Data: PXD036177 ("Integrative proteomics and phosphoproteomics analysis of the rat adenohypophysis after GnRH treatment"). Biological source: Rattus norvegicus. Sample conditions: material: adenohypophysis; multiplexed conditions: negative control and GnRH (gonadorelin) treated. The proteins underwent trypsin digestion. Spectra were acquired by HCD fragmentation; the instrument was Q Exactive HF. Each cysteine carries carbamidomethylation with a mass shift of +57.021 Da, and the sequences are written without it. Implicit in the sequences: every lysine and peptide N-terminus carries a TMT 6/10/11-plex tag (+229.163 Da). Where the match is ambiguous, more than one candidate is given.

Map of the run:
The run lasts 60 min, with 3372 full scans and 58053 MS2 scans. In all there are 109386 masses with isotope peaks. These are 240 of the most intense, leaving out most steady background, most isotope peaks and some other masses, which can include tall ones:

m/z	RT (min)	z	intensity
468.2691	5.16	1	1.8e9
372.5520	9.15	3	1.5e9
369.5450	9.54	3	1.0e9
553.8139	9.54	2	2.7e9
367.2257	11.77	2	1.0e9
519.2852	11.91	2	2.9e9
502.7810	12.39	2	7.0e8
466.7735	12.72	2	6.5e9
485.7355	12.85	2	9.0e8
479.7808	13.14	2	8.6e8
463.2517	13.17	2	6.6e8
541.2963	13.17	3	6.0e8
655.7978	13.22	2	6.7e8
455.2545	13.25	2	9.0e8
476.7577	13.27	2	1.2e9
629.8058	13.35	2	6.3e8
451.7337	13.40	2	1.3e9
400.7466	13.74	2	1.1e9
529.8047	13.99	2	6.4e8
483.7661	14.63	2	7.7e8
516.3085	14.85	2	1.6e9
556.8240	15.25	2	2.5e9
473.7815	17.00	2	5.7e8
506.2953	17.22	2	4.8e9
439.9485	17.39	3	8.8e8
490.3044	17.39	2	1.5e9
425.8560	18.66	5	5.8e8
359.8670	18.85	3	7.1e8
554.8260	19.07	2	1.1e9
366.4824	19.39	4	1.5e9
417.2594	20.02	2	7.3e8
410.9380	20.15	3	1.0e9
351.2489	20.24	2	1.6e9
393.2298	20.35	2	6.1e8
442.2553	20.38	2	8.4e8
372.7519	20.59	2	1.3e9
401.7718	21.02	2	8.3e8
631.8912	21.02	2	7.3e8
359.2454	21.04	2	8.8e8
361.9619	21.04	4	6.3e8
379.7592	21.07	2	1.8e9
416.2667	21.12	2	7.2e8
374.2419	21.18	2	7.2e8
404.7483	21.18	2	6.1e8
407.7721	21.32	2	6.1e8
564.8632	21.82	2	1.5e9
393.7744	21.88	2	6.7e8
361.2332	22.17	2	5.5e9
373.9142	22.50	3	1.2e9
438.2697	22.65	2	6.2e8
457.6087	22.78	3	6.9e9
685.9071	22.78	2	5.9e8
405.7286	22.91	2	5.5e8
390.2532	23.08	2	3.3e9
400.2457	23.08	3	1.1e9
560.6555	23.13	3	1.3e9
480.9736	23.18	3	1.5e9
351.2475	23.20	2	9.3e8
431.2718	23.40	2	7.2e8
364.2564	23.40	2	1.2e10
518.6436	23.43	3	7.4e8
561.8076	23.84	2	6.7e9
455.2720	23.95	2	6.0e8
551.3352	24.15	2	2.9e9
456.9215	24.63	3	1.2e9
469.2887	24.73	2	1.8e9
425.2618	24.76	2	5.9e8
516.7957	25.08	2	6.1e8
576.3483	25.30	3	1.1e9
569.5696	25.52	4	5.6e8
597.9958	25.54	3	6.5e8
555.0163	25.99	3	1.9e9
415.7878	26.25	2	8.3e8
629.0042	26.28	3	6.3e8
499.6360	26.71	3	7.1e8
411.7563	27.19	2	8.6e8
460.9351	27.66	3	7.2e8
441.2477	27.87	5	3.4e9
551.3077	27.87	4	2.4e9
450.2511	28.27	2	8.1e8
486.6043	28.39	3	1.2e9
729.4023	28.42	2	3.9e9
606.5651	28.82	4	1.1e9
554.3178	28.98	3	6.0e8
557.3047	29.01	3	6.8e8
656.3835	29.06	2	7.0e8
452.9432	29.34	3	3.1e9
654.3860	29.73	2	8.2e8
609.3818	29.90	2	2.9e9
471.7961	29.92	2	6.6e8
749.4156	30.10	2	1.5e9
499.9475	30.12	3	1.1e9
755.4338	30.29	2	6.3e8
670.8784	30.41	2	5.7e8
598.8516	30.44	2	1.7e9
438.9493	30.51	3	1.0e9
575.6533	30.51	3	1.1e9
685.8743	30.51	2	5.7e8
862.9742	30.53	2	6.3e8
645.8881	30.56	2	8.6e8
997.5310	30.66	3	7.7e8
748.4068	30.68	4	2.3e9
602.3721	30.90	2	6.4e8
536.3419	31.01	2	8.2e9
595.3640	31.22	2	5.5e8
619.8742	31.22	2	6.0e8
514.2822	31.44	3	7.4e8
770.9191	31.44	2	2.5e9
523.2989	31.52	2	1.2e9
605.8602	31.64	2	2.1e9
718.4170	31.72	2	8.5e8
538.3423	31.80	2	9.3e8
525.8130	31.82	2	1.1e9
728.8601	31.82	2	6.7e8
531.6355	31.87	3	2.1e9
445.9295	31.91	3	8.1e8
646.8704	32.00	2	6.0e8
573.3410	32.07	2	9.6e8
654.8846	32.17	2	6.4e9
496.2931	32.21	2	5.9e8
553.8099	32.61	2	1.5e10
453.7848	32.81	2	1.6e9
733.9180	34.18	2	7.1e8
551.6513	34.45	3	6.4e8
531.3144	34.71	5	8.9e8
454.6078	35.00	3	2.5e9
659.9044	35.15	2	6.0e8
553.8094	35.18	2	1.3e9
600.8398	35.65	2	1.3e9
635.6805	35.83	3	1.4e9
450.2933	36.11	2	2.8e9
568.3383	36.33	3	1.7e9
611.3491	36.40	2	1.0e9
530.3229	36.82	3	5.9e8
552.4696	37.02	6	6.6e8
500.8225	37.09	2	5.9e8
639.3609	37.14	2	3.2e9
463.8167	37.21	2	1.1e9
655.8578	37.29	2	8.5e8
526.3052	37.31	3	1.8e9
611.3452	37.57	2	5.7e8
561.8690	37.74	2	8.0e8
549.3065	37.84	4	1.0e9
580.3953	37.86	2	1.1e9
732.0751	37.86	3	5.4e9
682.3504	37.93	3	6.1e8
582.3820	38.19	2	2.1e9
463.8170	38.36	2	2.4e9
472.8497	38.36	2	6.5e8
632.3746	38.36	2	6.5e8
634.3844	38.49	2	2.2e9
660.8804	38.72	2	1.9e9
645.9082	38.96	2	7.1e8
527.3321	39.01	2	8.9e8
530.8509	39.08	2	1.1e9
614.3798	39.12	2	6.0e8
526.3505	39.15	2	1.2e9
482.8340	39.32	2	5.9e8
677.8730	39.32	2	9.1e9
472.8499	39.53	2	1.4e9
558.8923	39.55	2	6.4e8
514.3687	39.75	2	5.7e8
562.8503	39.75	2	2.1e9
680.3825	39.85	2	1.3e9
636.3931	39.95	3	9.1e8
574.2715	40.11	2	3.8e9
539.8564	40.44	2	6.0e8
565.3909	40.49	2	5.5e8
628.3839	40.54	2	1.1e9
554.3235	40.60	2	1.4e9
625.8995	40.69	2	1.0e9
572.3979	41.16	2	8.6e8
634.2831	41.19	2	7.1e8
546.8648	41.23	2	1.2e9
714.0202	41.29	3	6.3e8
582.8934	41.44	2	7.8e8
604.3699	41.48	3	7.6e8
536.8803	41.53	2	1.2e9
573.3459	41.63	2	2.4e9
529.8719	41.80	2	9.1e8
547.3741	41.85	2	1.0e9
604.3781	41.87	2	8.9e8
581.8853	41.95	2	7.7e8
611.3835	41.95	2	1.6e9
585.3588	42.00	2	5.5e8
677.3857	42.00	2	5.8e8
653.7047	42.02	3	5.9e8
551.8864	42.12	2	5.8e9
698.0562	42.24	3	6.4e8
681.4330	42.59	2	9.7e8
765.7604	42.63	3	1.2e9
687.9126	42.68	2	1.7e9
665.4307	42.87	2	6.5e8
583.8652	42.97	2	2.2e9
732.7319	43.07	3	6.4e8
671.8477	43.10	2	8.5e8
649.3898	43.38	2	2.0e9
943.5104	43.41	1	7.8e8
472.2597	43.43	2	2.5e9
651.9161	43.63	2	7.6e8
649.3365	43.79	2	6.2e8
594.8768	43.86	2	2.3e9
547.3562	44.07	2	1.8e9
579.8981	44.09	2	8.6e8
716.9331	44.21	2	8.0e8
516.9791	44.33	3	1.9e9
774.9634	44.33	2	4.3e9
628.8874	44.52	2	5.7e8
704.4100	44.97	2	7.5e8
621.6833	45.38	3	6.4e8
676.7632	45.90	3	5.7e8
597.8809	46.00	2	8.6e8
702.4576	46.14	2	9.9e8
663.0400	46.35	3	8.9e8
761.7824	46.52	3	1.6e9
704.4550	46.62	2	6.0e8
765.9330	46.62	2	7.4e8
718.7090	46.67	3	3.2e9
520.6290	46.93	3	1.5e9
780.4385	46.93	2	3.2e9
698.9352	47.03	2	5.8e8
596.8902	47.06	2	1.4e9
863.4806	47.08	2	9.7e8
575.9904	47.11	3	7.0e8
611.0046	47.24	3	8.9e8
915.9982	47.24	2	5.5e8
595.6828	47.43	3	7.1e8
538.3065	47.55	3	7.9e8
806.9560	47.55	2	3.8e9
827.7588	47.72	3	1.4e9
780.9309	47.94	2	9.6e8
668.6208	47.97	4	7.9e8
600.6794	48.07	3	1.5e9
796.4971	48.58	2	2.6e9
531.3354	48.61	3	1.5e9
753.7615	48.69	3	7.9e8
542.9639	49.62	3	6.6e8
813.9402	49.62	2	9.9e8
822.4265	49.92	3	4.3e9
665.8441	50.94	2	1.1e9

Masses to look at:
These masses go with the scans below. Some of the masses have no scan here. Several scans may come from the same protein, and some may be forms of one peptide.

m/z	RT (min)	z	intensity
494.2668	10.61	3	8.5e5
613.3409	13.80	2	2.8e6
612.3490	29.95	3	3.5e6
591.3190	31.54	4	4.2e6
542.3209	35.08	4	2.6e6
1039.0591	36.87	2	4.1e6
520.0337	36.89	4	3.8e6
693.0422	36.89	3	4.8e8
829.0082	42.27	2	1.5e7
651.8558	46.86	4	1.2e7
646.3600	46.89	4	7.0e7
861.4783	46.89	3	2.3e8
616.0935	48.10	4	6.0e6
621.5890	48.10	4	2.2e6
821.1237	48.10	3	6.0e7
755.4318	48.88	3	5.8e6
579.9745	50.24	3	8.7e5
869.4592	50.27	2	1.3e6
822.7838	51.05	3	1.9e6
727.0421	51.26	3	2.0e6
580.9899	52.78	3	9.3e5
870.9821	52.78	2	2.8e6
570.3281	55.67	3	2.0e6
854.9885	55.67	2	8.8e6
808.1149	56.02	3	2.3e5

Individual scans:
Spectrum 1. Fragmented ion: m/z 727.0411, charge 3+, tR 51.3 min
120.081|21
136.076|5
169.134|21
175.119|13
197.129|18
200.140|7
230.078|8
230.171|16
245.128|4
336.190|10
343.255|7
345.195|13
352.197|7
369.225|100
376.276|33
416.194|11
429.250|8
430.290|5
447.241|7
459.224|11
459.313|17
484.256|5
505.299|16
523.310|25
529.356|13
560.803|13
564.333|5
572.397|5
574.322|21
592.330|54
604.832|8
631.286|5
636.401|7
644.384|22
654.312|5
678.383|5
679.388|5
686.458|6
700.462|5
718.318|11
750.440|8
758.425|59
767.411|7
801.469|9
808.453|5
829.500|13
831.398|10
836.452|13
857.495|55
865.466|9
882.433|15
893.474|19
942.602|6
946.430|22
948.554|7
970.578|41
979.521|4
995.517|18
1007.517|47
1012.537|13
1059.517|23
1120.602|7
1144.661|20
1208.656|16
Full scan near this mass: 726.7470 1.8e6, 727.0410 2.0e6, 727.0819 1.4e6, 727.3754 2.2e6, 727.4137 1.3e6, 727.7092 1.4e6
Ranking: {"GAFSPFGNIIDLSM[Oxidation]DPPR": "99%"}
From: Negative elongation factor E (Nelfe, A0A8J8XR86)
Ions assigned:
120.08 → F immonium
175.12 → y1
230.17 → intact tag
352.20 → y3-17
369.23 → y3
416.19 → internal PFGN
484.26 → y4
505.30 → b3
564.33 → a4
574.32 → b4-18
592.33 → b4
631.29 → y5
718.32 → y6
767.41 → y7-64
808.45 → a6
831.40 → y7
836.45 → b6
882.43 → y8-64
893.47 → b7
946.43 → y8
979.52 → a8
995.52 → y9-64
1007.52 → b8
1059.52 → y9
1120.60 → b9

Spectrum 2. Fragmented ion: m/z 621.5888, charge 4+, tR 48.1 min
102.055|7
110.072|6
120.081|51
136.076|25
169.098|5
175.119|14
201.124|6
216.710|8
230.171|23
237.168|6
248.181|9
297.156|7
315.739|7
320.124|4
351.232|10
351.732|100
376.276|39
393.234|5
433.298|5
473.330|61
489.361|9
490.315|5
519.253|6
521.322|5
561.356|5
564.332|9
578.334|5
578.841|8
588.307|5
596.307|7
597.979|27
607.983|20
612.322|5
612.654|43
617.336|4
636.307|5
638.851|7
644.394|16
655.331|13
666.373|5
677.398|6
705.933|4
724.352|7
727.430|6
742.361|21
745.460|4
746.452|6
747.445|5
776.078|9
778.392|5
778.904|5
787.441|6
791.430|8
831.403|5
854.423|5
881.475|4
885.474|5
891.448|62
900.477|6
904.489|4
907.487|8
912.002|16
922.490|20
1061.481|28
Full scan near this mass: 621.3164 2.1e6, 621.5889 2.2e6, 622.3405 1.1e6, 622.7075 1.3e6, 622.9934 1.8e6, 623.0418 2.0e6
Ranking: unassigned

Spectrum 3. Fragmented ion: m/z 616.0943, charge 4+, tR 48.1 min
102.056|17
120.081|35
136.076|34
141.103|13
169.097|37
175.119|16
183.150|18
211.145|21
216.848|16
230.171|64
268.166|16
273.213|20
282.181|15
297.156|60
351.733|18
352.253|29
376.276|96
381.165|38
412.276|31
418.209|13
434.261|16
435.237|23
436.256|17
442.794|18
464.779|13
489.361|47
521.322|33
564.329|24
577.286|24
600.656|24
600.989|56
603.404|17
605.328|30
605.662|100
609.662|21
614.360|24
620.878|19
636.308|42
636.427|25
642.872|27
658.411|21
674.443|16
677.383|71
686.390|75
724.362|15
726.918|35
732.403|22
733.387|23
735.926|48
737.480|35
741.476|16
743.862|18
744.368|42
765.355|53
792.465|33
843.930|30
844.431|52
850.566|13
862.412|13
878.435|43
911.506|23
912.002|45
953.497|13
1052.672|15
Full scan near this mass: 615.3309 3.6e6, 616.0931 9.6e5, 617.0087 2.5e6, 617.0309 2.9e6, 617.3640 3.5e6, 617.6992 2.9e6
Ranking: {"KDPELWGSVLLESNPYR": "99%"}
From: Clathrin heavy chain 1 (Cltc, P11442)
Ions assigned:
102.06 → E immonium
136.08 → Y immonium
175.12 → y1
230.17 → intact tag
351.73 → b2(2+)
418.21 → y3-17
435.24 → y3
464.78 → b4(2+)
521.32 → b5(2+)
614.36 → b6(2+)
636.31 → y5
642.87 → b7(2+)
677.38 → b8-18(2+)
686.39 → b8(2+)
726.92 → b9-18(2+)
735.93 → b9(2+)
765.36 → y6
792.47 → b10(2+)
878.44 → y7

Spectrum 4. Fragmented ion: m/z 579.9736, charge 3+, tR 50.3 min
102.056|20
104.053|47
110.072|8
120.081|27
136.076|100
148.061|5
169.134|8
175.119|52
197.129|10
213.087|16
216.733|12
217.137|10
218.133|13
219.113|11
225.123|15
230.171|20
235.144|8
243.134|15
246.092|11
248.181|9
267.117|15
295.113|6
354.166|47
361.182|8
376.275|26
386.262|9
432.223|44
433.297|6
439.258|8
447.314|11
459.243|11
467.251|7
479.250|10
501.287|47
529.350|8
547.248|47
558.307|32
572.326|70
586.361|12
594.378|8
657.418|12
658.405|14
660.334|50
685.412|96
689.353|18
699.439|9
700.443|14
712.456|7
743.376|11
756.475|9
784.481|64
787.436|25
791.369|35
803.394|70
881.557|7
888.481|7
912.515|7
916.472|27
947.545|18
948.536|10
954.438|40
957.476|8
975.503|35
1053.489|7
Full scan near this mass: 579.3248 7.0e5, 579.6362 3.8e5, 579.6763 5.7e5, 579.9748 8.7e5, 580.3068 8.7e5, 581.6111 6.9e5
Ranking: {"GVN[Deamidated]AIVYMIDAADR": "99%"}
From: ADP-ribosylation factor-like protein 8B (Arl8b, Q66HA6)
Ions assigned:
104.05 → M immonium
136.08 → Y immonium
175.12 → y1
230.17 → intact tag
267.12 → internal YM-28
295.11 → internal YM
361.18 → y3
386.26 → b2
432.22 → y4
501.29 → b3
547.25 → y5
572.33 → b4
657.42 → a5
660.33 → y6
685.41 → b5
784.48 → b6
791.37 → y7
947.55 → b7
954.44 → y8

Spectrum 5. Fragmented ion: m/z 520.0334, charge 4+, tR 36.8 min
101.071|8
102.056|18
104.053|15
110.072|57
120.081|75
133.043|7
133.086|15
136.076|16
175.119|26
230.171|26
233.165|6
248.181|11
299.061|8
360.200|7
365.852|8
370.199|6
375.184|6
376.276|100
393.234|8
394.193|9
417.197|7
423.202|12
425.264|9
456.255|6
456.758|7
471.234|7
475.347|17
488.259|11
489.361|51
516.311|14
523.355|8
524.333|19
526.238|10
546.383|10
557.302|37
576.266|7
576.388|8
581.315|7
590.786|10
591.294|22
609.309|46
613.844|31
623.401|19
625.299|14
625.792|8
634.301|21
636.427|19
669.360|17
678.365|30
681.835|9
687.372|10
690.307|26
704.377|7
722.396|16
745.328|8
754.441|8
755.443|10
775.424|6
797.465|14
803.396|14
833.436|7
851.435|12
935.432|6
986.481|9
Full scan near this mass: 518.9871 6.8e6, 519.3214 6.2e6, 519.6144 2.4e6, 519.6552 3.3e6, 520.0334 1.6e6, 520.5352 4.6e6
Ranking: {"YESLELCRPVLQQGR": "99%"}
From: Clathrin heavy chain 1 (Cltc, P11442)
Ions assigned:
101.07 → Q immonium
102.06 → E immonium
133.04 → C(cam) immonium
136.08 → Y immonium
175.12 → y1
230.17 → intact tag
360.20 → y3
393.23 → b1
471.23 → y4-17
488.26 → y4
557.30 → y9(2+)
581.32 → a3
591.29 → b3-18
609.31 → b3
613.84 → y10(2+)
669.36 → y11-18(2+)
678.37 → y11(2+)
704.38 → b4-18
722.40 → b4
797.47 → y7
851.44 → b5

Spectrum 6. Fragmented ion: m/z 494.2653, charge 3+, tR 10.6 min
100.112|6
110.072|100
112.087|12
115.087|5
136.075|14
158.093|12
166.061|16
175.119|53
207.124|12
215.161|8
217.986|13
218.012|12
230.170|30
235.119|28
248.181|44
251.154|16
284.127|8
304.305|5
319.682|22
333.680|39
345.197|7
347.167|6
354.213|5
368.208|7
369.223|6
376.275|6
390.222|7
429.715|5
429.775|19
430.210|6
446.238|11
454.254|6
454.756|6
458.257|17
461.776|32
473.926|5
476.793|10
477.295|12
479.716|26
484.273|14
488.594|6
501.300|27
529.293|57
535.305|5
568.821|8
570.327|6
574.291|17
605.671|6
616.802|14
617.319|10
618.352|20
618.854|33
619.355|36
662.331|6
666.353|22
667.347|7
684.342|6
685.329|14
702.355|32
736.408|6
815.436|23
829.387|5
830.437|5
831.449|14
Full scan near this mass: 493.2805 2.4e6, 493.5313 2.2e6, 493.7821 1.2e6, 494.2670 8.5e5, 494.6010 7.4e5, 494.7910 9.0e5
Ranking: {"NNAHIQQVGDR": "99%"}
From: Clathrin heavy chain 1 (Cltc, P11442)
Ions assigned:
110.07 → H immonium
112.09 → R-17 immonium
158.09 → y1-17
175.12 → y1
230.17 → intact tag
333.68 → b4(2+)
347.17 → y3
390.22 → b5(2+)
446.24 → y4
454.25 → b6(2+)
454.76 → b6(2+)+i
458.26 → b2
488.59 → precursor-17(3+)
501.30 → a3
529.29 → b3
574.29 → y5
666.35 → b4
684.34 → y6-18
685.33 → y6-17
702.36 → y6
815.44 → y7

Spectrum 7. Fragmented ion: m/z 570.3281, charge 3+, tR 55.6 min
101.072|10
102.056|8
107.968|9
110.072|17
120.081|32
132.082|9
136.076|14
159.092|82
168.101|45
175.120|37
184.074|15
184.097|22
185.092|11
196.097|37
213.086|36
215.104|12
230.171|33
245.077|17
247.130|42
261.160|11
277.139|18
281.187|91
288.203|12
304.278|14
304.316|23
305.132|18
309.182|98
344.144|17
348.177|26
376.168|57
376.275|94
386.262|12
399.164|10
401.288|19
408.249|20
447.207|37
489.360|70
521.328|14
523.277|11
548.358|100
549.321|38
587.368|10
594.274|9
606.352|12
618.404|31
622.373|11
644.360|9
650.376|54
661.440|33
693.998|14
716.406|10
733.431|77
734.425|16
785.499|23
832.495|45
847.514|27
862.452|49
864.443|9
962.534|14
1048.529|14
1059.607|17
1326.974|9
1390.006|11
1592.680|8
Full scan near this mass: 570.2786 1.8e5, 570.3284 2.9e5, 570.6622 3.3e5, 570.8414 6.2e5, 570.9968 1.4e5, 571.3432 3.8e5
Ranking: {"VGYTPDWIFLLR": "99%"}
From: Clathrin heavy chain 1 (Cltc, P11442)
Ions assigned:
120.08 → F immonium
136.08 → Y immonium
159.09 → W immonium
175.12 → y1
230.17 → intact tag
288.20 → y2
386.26 → b2
399.16 → internal PDW
401.29 → y3
521.33 → a3
548.36 → y4
549.32 → b3
622.37 → a4
650.38 → b4
661.44 → y5
847.51 → y6
862.45 → b6
962.53 → y7
1048.53 → b7
1059.61 → y8

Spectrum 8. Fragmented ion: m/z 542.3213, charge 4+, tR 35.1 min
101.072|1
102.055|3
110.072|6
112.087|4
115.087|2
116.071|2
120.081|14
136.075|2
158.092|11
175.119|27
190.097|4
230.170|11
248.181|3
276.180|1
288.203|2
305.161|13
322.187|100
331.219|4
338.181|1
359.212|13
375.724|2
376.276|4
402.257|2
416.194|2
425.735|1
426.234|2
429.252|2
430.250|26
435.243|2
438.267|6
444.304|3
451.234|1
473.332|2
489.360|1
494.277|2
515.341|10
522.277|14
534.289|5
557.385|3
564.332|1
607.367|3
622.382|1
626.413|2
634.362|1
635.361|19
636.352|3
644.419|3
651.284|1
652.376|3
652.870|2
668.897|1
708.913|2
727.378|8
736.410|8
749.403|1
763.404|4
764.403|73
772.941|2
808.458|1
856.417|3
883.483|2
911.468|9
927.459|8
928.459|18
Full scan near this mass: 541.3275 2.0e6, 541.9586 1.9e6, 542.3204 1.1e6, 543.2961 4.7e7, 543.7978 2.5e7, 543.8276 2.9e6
Ranking: {"AHIAQLCEKAGLLQR": "90%"}
From: Clathrin heavy chain 1 (Cltc, P11442)
Ions assigned:
101.07 → Q immonium
102.06 → E immonium
110.07 → H immonium
112.09 → R-17 immonium
158.09 → y1-17
175.12 → y1
230.17 → intact tag
276.18 → b3(2+)
375.72 → b5(2+)
435.24 → y9(3+)
438.27 → b2
622.38 → b4
652.38 → y9(2+)
708.91 → y10(2+)
772.94 → y11(2+)
808.46 → y12(2+)

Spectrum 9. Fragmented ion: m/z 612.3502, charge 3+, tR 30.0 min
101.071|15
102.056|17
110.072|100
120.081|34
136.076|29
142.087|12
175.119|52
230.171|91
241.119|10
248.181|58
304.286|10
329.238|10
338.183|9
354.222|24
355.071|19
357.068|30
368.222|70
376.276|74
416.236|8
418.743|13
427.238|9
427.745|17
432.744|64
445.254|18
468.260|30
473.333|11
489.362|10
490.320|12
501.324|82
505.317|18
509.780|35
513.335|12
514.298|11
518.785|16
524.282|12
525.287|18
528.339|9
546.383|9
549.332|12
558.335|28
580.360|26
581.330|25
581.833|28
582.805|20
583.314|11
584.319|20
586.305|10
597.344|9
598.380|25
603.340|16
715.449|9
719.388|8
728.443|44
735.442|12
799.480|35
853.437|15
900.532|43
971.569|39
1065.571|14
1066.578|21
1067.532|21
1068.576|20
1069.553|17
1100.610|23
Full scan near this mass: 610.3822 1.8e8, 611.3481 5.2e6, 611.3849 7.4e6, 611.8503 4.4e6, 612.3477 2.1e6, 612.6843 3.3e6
Ranking: {"VTAPHEATAGIIGVNR": "99%"}
From: Clathrin heavy chain 1 (Cltc, P11442)
Ions assigned:
102.06 → E immonium
110.07 → H immonium
175.12 → y1
230.17 → intact tag
329.24 → b1
368.22 → b5(2+)
432.74 → b6(2+)
445.25 → y4
468.26 → b7(2+)
473.33 → a3
501.32 → b3
509.78 → b8-18(2+)
518.79 → b8(2+)
558.34 → y5
580.36 → b4-18
582.81 → b10(2+)
598.38 → b4
728.44 → y7
735.44 → b5
799.48 → y8
900.53 → y9
971.57 → y10
1100.61 → y11

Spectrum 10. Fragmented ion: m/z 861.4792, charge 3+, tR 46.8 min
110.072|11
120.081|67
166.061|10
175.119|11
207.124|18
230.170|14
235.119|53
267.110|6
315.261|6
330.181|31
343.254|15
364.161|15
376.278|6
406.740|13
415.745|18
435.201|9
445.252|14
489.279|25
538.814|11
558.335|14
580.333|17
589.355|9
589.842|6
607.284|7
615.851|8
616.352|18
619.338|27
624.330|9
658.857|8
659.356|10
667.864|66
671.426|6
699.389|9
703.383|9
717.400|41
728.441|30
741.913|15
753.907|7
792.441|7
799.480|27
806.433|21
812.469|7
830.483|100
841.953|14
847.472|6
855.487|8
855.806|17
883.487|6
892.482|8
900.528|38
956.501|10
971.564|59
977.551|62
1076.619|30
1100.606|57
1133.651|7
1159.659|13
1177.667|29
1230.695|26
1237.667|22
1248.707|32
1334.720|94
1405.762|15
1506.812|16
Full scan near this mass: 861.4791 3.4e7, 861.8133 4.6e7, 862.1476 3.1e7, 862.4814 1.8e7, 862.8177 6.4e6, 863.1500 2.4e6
Compared with scan 9, the neutral mass is about 747.39 Da heavier. Shared peaks include that scan's y1, y4, y5, y7, y8, y9, y10 and y11. Shifted by that mass, divided by the ion's charge: that scan's b1 to 1076.62 (b8 here), b3 to 1248.71 (b10 here), b5(2+) to 741.91 (b12(2+) here), b6(2+) to 806.43 (b13(2+) here), b7(2+) to 841.95 (b14(2+) here).
Ranking: {"ISGETIFVTAPHEATAGIIGVNR": "99%"}
From: Clathrin heavy chain 1 (Cltc, P11442)
Ions assigned:
110.07 → H immonium
120.08 → F immonium
175.12 → y1
207.12 → internal PH-28
230.17 → intact tag
235.12 → internal PH
267.11 → internal HE
315.26 → a1
343.25 → b1
364.16 → internal PHE
435.20 → internal APHE
445.25 → y4
558.34 → y5
607.28 → internal PHEATA
616.35 → b4
619.34 → y12(2+)
658.86 → y13-18(2+)
659.36 → y13-17(2+)
667.86 → y13(2+)
671.43 → y6
699.39 → b5-18
703.38 → y14(2+)
717.40 → b5
728.44 → y7
741.91 → b12(2+)
753.91 → y15(2+)
799.48 → y8
806.43 → b13(2+)
812.47 → b6-18
830.48 → b6
841.95 → b14(2+)
855.81 → precursor-17(3+)
892.48 → b15(2+)
900.53 → y9
956.50 → b17(2+)
971.56 → y10
977.55 → b7
1076.62 → b8
1100.61 → y11
1159.66 → b9-18
1177.67 → b9
1230.70 → b10-18
1237.67 → y12
1248.71 → b10
1334.72 → y13
1405.76 → y14
1506.81 → y15

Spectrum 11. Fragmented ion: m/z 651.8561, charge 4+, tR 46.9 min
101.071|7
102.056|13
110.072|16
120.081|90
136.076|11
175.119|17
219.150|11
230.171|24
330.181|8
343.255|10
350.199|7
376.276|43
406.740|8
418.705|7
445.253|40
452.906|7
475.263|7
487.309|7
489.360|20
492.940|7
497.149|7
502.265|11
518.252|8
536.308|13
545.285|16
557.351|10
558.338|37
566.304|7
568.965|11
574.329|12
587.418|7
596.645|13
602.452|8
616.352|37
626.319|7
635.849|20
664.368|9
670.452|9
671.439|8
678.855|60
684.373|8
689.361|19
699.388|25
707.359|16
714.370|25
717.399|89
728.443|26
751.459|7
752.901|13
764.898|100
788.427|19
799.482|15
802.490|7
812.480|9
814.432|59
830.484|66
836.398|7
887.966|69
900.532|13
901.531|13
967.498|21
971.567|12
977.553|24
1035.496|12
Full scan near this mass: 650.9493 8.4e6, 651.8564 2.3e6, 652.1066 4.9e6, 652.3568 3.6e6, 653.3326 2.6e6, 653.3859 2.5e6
Compared with scan 10, this peptide measures about 21.98 Da heavier. Shared peaks include that scan's b7, y1, y4, y5, y7, y8, y9 and y10. Shifted by that mass, divided by the ion's charge: that scan's b17(2+) to 967.50, y13(2+) to 678.86, y14(2+) to 714.37, y15(2+) to 764.90.
Ranking: {"ISGETIFVTAPHEATAGIIGVNR with a sodium ion in place of a proton (+21.982 Da); the site is not settled": "90%"}
From: Clathrin heavy chain 1 (Cltc, P11442)
Ions assigned:
102.06 → E immonium
110.07 → H immonium
120.08 → F immonium
175.12 → y1
230.17 → intact tag
343.26 → b1
445.25 → y4
452.91 → y13(3+)
487.31 → b3
558.34 → y5
616.35 → b4
678.86 → y13(2+)
699.39 → b5-18
714.37 → y14(2+)
717.40 → b5
728.44 → y7
764.90 → y15(2+)
799.48 → y8
802.49 → a6
812.48 → b6-18
814.43 → y16(2+)
830.48 → b6
887.97 → y17(2+)
900.53 → y9
901.53 → y9+i
967.50 → b17(2+)
971.57 → y10
977.55 → b7

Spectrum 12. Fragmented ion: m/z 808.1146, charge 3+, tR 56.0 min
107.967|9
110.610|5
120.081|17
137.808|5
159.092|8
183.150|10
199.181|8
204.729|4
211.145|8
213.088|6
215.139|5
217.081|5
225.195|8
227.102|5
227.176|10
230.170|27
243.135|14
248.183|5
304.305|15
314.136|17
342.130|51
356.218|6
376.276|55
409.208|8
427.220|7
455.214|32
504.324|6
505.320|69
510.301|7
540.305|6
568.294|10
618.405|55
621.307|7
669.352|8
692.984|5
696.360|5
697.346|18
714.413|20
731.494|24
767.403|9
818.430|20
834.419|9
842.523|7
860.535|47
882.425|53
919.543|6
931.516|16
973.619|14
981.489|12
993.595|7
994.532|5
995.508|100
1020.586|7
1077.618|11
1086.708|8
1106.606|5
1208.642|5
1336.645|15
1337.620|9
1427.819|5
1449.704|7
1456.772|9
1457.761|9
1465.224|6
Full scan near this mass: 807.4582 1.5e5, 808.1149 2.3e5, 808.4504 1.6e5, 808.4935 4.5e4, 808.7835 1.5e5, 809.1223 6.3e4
Ranking: {"AFM[Oxidation]TADLPN[Deamidated]ELIELLEK": "95%"}
From: Clathrin heavy chain 1 (Cltc, P11442)
Ions assigned:
120.08 → F immonium
183.15 → internal LP-28
199.18 → internal LI-28
211.15 → internal LP
213.09 → internal PN[Deamidated]
215.14 → internal EL-28
227.18 → internal LI
230.17 → intact tag
243.14 → internal EL
342.13 → internal PN[Deamidated]E
356.22 → internal ELI
376.28 → y1
455.21 → internal LPN[Deamidated]E
505.32 → y2
618.41 → y3
696.36 → b4
697.35 → internal PN[Deamidated]ELIE
714.41 → y10(2+)
731.49 → y4
767.40 → b5
818.43 → b6-64
842.52 → y5-18
860.54 → y5
882.43 → b6
931.52 → b7-64
973.62 → y6
995.51 → b7
1086.71 → y7
1336.65 → b10
1427.82 → y10
1449.70 → b11

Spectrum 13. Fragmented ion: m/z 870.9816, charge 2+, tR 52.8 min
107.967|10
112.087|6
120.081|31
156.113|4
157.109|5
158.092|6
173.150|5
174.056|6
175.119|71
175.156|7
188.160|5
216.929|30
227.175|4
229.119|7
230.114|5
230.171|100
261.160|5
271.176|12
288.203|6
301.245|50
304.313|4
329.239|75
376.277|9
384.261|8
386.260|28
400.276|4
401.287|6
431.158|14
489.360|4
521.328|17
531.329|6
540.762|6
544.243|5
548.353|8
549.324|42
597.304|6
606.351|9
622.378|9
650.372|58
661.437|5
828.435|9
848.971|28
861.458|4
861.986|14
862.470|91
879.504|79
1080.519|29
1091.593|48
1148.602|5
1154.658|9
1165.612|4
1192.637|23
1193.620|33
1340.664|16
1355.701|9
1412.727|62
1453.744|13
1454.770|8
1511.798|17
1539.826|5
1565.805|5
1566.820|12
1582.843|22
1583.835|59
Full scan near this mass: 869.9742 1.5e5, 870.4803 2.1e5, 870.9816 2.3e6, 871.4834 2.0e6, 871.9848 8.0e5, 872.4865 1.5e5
Relative to scan 7, the neutral mass is about 31.99 Da heavier. The peaks in common include scan 7's b2, b3, b4, y1, y2, y3, y4 and y5. Shifted by that mass: scan 7's b7 to 1080.52, y6 to 879.50, y8 to 1091.59.
Ranking: {"VGYTPDW[Dioxidation]IFLLR": "90%"}
From: Clathrin heavy chain 1 (Cltc, P11442)
Ions assigned:
112.09 → R-17 immonium
120.08 → F immonium
157.11 → y1-18
158.09 → y1-17
175.12 → y1
227.18 → internal LL
230.17 → intact tag
261.16 → internal IF
271.18 → y2-17
288.20 → y2
301.25 → a1
329.24 → b1
384.26 → y3-17
386.26 → b2
401.29 → y3
431.16 → internal PDW[Dioxidation]
521.33 → a3
531.33 → y4-17
544.24 → internal PDW[Dioxidation]I
548.35 → y4
549.32 → b3
622.38 → a4
650.37 → b4
661.44 → y5
861.99 → precursor-18(2+)
862.47 → precursor-17(2+)
879.50 → y6
1080.52 → b7
1091.59 → y8
1165.61 → a8
1192.64 → y9
1193.62 → b8
1340.66 → b9
1355.70 → y10
1412.73 → y11
1453.74 → b10

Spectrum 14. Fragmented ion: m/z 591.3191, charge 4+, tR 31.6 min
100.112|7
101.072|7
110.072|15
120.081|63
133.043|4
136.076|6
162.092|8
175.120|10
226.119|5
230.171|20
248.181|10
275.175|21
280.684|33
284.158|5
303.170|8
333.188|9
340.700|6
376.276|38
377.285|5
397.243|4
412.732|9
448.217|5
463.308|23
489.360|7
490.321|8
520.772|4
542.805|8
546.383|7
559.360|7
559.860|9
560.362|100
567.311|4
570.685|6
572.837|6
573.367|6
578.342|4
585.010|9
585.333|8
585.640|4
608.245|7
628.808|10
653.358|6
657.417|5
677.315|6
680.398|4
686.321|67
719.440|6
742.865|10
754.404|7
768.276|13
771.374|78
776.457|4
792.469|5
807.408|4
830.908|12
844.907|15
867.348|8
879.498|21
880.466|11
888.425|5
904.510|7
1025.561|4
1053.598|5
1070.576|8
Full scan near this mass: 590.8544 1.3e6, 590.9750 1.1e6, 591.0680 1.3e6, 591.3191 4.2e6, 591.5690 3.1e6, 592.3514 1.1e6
Ranking: {"RVHSDSETDDIGFIPSK isolated at M+1": "99%"}
From: Disks large homolog 4 (Dlg4, P31016)
Ions assigned:
110.07 → H immonium
120.08 → F immonium
230.17 → intact tag
280.68 → y3(2+)
376.28 → y1
412.73 → b5(2+)
463.31 → y2
520.77 → b7(2+)
560.36 → y3
628.81 → b9(2+)
677.32 → b10-18(2+)
686.32 → b10(2+)
742.87 → b11(2+)
771.37 → b12(2+)
844.91 → b13(2+)

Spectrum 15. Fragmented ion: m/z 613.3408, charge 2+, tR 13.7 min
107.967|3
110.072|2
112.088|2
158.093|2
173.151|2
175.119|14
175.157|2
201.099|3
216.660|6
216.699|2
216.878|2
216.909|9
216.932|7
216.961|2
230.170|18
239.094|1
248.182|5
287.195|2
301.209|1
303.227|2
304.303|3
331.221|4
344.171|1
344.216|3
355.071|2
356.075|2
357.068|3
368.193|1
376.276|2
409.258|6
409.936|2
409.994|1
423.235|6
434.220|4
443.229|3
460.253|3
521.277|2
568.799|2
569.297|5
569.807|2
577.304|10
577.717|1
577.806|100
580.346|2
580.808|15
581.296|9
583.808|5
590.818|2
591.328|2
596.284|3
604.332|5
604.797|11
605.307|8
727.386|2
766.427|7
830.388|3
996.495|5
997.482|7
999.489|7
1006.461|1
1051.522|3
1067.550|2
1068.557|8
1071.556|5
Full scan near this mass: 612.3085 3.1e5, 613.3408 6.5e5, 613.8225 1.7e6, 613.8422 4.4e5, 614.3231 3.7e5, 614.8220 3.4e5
Ranking: no reliable match

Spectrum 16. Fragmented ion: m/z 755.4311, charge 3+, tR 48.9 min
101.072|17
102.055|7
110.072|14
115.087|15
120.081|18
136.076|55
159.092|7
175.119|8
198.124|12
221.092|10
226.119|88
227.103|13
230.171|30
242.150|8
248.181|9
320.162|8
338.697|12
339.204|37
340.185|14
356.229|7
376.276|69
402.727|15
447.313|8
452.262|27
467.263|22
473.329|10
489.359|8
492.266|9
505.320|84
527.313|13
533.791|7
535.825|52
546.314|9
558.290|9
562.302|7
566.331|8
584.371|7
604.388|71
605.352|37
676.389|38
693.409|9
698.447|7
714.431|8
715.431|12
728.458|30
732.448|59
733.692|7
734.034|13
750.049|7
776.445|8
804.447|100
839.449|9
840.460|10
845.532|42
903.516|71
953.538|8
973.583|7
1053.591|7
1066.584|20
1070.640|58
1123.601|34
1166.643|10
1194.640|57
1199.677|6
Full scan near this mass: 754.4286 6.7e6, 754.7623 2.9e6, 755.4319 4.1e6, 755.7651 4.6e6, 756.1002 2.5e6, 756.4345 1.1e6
Ranking: {"DFLAQVYGAPQLQVEK": "99%"}
From: Alpha-1,3-mannosyl-glycoprotein 2-beta-N-acetylglucosaminyltransferase (Mgat1, Q09325)
Ions assigned:
101.07 → Q immonium
102.06 → E immonium
120.08 → F immonium
136.08 → Y immonium
198.12 → internal PQ-28
221.09 → internal YG
226.12 → internal PQ
230.17 → intact tag
242.15 → internal QL
320.16 → internal VYG
339.20 → internal PQL
376.28 → y1
467.26 → internal PQLQ
492.27 → b2
505.32 → y2
527.31 → y7-17(2+)
535.83 → y7(2+)
566.33 → internal PQLQV
604.39 → y3
605.35 → b3
676.39 → b4
714.43 → y4-18
732.45 → y4
804.45 → b5
845.53 → y5
903.52 → b6
973.58 → y6
1066.58 → b7
1070.64 → y7
1123.60 → b8
1166.64 → a9
1194.64 → b9

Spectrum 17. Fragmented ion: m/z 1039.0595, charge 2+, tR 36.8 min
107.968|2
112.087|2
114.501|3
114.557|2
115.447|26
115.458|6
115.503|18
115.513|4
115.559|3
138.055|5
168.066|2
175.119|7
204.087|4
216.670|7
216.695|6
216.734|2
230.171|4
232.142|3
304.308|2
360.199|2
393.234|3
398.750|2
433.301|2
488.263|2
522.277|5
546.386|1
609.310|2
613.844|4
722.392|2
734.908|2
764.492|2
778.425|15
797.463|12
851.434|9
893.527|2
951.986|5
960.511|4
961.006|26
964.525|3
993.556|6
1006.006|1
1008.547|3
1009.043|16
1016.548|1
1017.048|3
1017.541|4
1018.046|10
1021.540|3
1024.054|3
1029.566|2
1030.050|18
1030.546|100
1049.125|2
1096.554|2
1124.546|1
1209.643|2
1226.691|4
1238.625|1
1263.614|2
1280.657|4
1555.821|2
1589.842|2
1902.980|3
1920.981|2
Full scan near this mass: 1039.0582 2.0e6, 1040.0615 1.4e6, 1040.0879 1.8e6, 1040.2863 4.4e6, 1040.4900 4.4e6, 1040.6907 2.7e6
The same neutral mass as scan 5, at another charge and at about the same time. Recurring here: scan 5's b3, b4, b5, y1, y3, y4, y7 and y10(2+).
Ranking: {"YESLELCRPVLQQGR": "99%"}
From: Clathrin heavy chain 1 (Cltc, P11442)
Ions assigned:
112.09 → R-17 immonium
175.12 → y1
230.17 → intact tag
232.14 → y2
360.20 → y3
393.23 → b1
488.26 → y4
522.28 → b2
609.31 → b3
613.84 → y10(2+)
722.39 → b4
734.91 → y12(2+)
778.43 → y13(2+)
797.46 → y7
851.43 → b5
964.53 → b6
1030.05 → precursor-18(2+)
1030.55 → precursor-17(2+)
1096.55 → y9-17
1124.55 → b7
1209.64 → y10-17
1226.69 → y10
1263.61 → b8-17
1280.66 → b8
1555.82 → y13
1589.84 → b11
1902.98 → b14

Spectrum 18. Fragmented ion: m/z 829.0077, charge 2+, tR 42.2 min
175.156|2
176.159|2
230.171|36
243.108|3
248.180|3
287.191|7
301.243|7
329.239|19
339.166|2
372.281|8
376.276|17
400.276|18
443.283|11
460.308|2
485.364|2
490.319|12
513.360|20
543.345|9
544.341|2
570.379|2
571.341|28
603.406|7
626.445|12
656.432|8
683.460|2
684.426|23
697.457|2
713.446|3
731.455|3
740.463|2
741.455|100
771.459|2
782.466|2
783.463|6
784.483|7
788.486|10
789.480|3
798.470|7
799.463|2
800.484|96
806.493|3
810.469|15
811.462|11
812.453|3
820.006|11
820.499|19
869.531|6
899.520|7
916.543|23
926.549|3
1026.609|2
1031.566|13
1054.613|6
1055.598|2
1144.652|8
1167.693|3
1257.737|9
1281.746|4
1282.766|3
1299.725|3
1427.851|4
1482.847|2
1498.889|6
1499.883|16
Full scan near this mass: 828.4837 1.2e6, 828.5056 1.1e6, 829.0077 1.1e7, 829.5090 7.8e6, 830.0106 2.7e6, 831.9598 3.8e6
Ranking: {"GILLDQGQLNK": "99%"}
From: Clathrin heavy chain 1 (Cltc, P11442)
Ions assigned:
230.17 → intact tag
287.19 → b1
372.28 → a2
376.28 → y1
400.28 → b2
485.36 → a3
490.32 → y2
513.36 → b3
603.41 → y3
626.45 → b4
713.45 → y4-18
731.46 → y4
771.46 → y5-17
788.49 → y5
820.01 → precursor-18(2+)
820.50 → precursor-17(2+)
869.53 → b6
899.52 → y6-17
916.54 → y6
926.55 → b7
1026.61 → a8
1031.57 → y7
1054.61 → b8
1144.65 → y8
1167.69 → b9
1257.74 → y9
1281.75 → b10

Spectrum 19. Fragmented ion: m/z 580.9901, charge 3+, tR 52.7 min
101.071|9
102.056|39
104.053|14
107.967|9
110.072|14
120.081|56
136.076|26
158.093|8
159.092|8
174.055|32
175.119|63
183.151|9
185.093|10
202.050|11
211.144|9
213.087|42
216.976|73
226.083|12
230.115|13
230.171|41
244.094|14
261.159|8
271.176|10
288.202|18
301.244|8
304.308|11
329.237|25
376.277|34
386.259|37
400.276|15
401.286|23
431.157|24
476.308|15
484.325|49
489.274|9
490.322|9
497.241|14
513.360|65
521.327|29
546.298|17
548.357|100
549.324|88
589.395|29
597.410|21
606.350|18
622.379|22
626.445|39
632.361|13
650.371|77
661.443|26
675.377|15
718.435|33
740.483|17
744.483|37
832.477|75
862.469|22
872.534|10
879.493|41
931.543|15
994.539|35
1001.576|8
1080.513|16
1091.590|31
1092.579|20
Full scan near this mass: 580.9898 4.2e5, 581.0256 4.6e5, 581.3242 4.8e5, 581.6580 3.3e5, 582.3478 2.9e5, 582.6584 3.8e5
Same neutral mass as scan 13, at another charge and at about the same time. The peaks in common include that scan's b7, y1, y2, y3, y4, y5, y6 and y8.
Ranking: {"VGYTPDW[Dioxidation]IFLLR": "90%"}
From: Clathrin heavy chain 1 (Cltc, P11442)
Ions assigned:
120.08 → F immonium
136.08 → Y immonium
158.09 → y1-17
159.09 → W immonium
175.12 → y1
185.09 → internal PD-28
213.09 → internal PD
230.17 → intact tag
261.16 → internal IF
271.18 → y2-17
288.20 → y2
301.24 → a1
329.24 → b1
386.26 → b2
401.29 → y3
431.16 → internal PDW[Dioxidation]
521.33 → a3
546.30 → y8(2+)
548.36 → y4
549.32 → b3
622.38 → a4
632.36 → b4-18
650.37 → b4
661.44 → y5
862.47 → y6-17
879.49 → y6
994.54 → y7
1080.51 → b7
1091.59 → y8

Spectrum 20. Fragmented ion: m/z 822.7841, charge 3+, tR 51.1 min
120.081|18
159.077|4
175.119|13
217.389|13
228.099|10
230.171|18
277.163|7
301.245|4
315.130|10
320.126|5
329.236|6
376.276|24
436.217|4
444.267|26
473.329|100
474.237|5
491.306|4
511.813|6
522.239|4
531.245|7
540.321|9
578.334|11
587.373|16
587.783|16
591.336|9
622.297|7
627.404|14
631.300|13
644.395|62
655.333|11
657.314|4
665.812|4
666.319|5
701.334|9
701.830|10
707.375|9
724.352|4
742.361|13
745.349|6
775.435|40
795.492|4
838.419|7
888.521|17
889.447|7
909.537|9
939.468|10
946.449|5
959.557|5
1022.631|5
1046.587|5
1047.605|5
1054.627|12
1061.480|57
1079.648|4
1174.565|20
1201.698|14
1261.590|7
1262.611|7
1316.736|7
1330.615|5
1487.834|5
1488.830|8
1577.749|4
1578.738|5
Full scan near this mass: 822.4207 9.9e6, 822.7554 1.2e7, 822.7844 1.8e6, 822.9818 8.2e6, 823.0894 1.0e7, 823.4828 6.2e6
Ranking: {"LGINPANIGFSTLTMESDK": "90%"}
From: Clathrin heavy chain 1 (Cltc, P11442)
Ions assigned:
120.08 → F immonium
230.17 → intact tag
376.28 → y1
491.31 → y2
578.33 → y3
627.40 → b4
707.38 → y4
795.49 → b6
838.42 → y5
909.54 → b7
939.47 → y6
1022.63 → b8
1079.65 → b9

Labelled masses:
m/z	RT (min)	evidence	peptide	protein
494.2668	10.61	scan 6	NNAHIQQVGDR	Cltc
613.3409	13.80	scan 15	not assigned	-
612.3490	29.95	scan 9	VTAPHEATAGIIGVNR	Cltc
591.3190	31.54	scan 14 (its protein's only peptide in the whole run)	RVHSDSETDDIGFIPSK isolated at M+1	Dlg4 (rests on one peptide)
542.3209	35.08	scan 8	AHIAQLCEKAGLLQR	Cltc
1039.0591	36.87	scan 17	YESLELCRPVLQQGR	Cltc
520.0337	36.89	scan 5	YESLELCRPVLQQGR	Cltc
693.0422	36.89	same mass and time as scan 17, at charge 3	YESLELCRPVLQQGR	Cltc
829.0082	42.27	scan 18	GILLDQGQLNK	Cltc
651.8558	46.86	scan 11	ISGETIFVTAPHEATAGIIGVNR with a sodium ion in place of a proton (+21.982 Da) (unlocalised)	Cltc
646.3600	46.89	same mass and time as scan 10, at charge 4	ISGETIFVTAPHEATAGIIGVNR	Cltc
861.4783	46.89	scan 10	ISGETIFVTAPHEATAGIIGVNR	Cltc
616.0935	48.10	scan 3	KDPELWGSVLLESNPYR	Cltc
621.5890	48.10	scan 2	not assigned	-
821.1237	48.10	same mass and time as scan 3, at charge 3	KDPELWGSVLLESNPYR	Cltc
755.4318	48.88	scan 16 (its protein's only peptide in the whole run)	DFLAQVYGAPQLQVEK	Mgat1 (rests on one peptide)
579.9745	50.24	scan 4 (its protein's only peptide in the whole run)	GVN[Deamidated]AIVYMIDAADR	Arl8b (rests on one peptide)
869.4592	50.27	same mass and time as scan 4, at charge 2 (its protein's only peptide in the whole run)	GVN[Deamidated]AIVYMIDAADR	Arl8b (rests on one peptide)
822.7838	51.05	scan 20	LGINPANIGFSTLTMESDK	Cltc
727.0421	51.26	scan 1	GAFSPFGNIIDLSM[Oxidation]DPPR	Nelfe
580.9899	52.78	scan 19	VGYTPDW[Dioxidation]IFLLR	Cltc
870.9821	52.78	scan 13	VGYTPDW[Dioxidation]IFLLR	Cltc
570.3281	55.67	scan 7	VGYTPDWIFLLR	Cltc
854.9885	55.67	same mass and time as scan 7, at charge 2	VGYTPDWIFLLR	Cltc
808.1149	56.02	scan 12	AFM[Oxidation]TADLPN[Deamidated]ELIELLEK	Cltc

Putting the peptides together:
- Scans 3, 5, 6, 7, 8, 9, 10, 11, 12, 13, 17, 18, 19 and 20: 10 peptides of Clathrin heavy chain 1 (Cltc, P11442). These scans cover residues 18-36, 298-320, 419-444, 508-519, 611-625, 951-967, 994-1010 and 1194-1204 of its 1675 residues.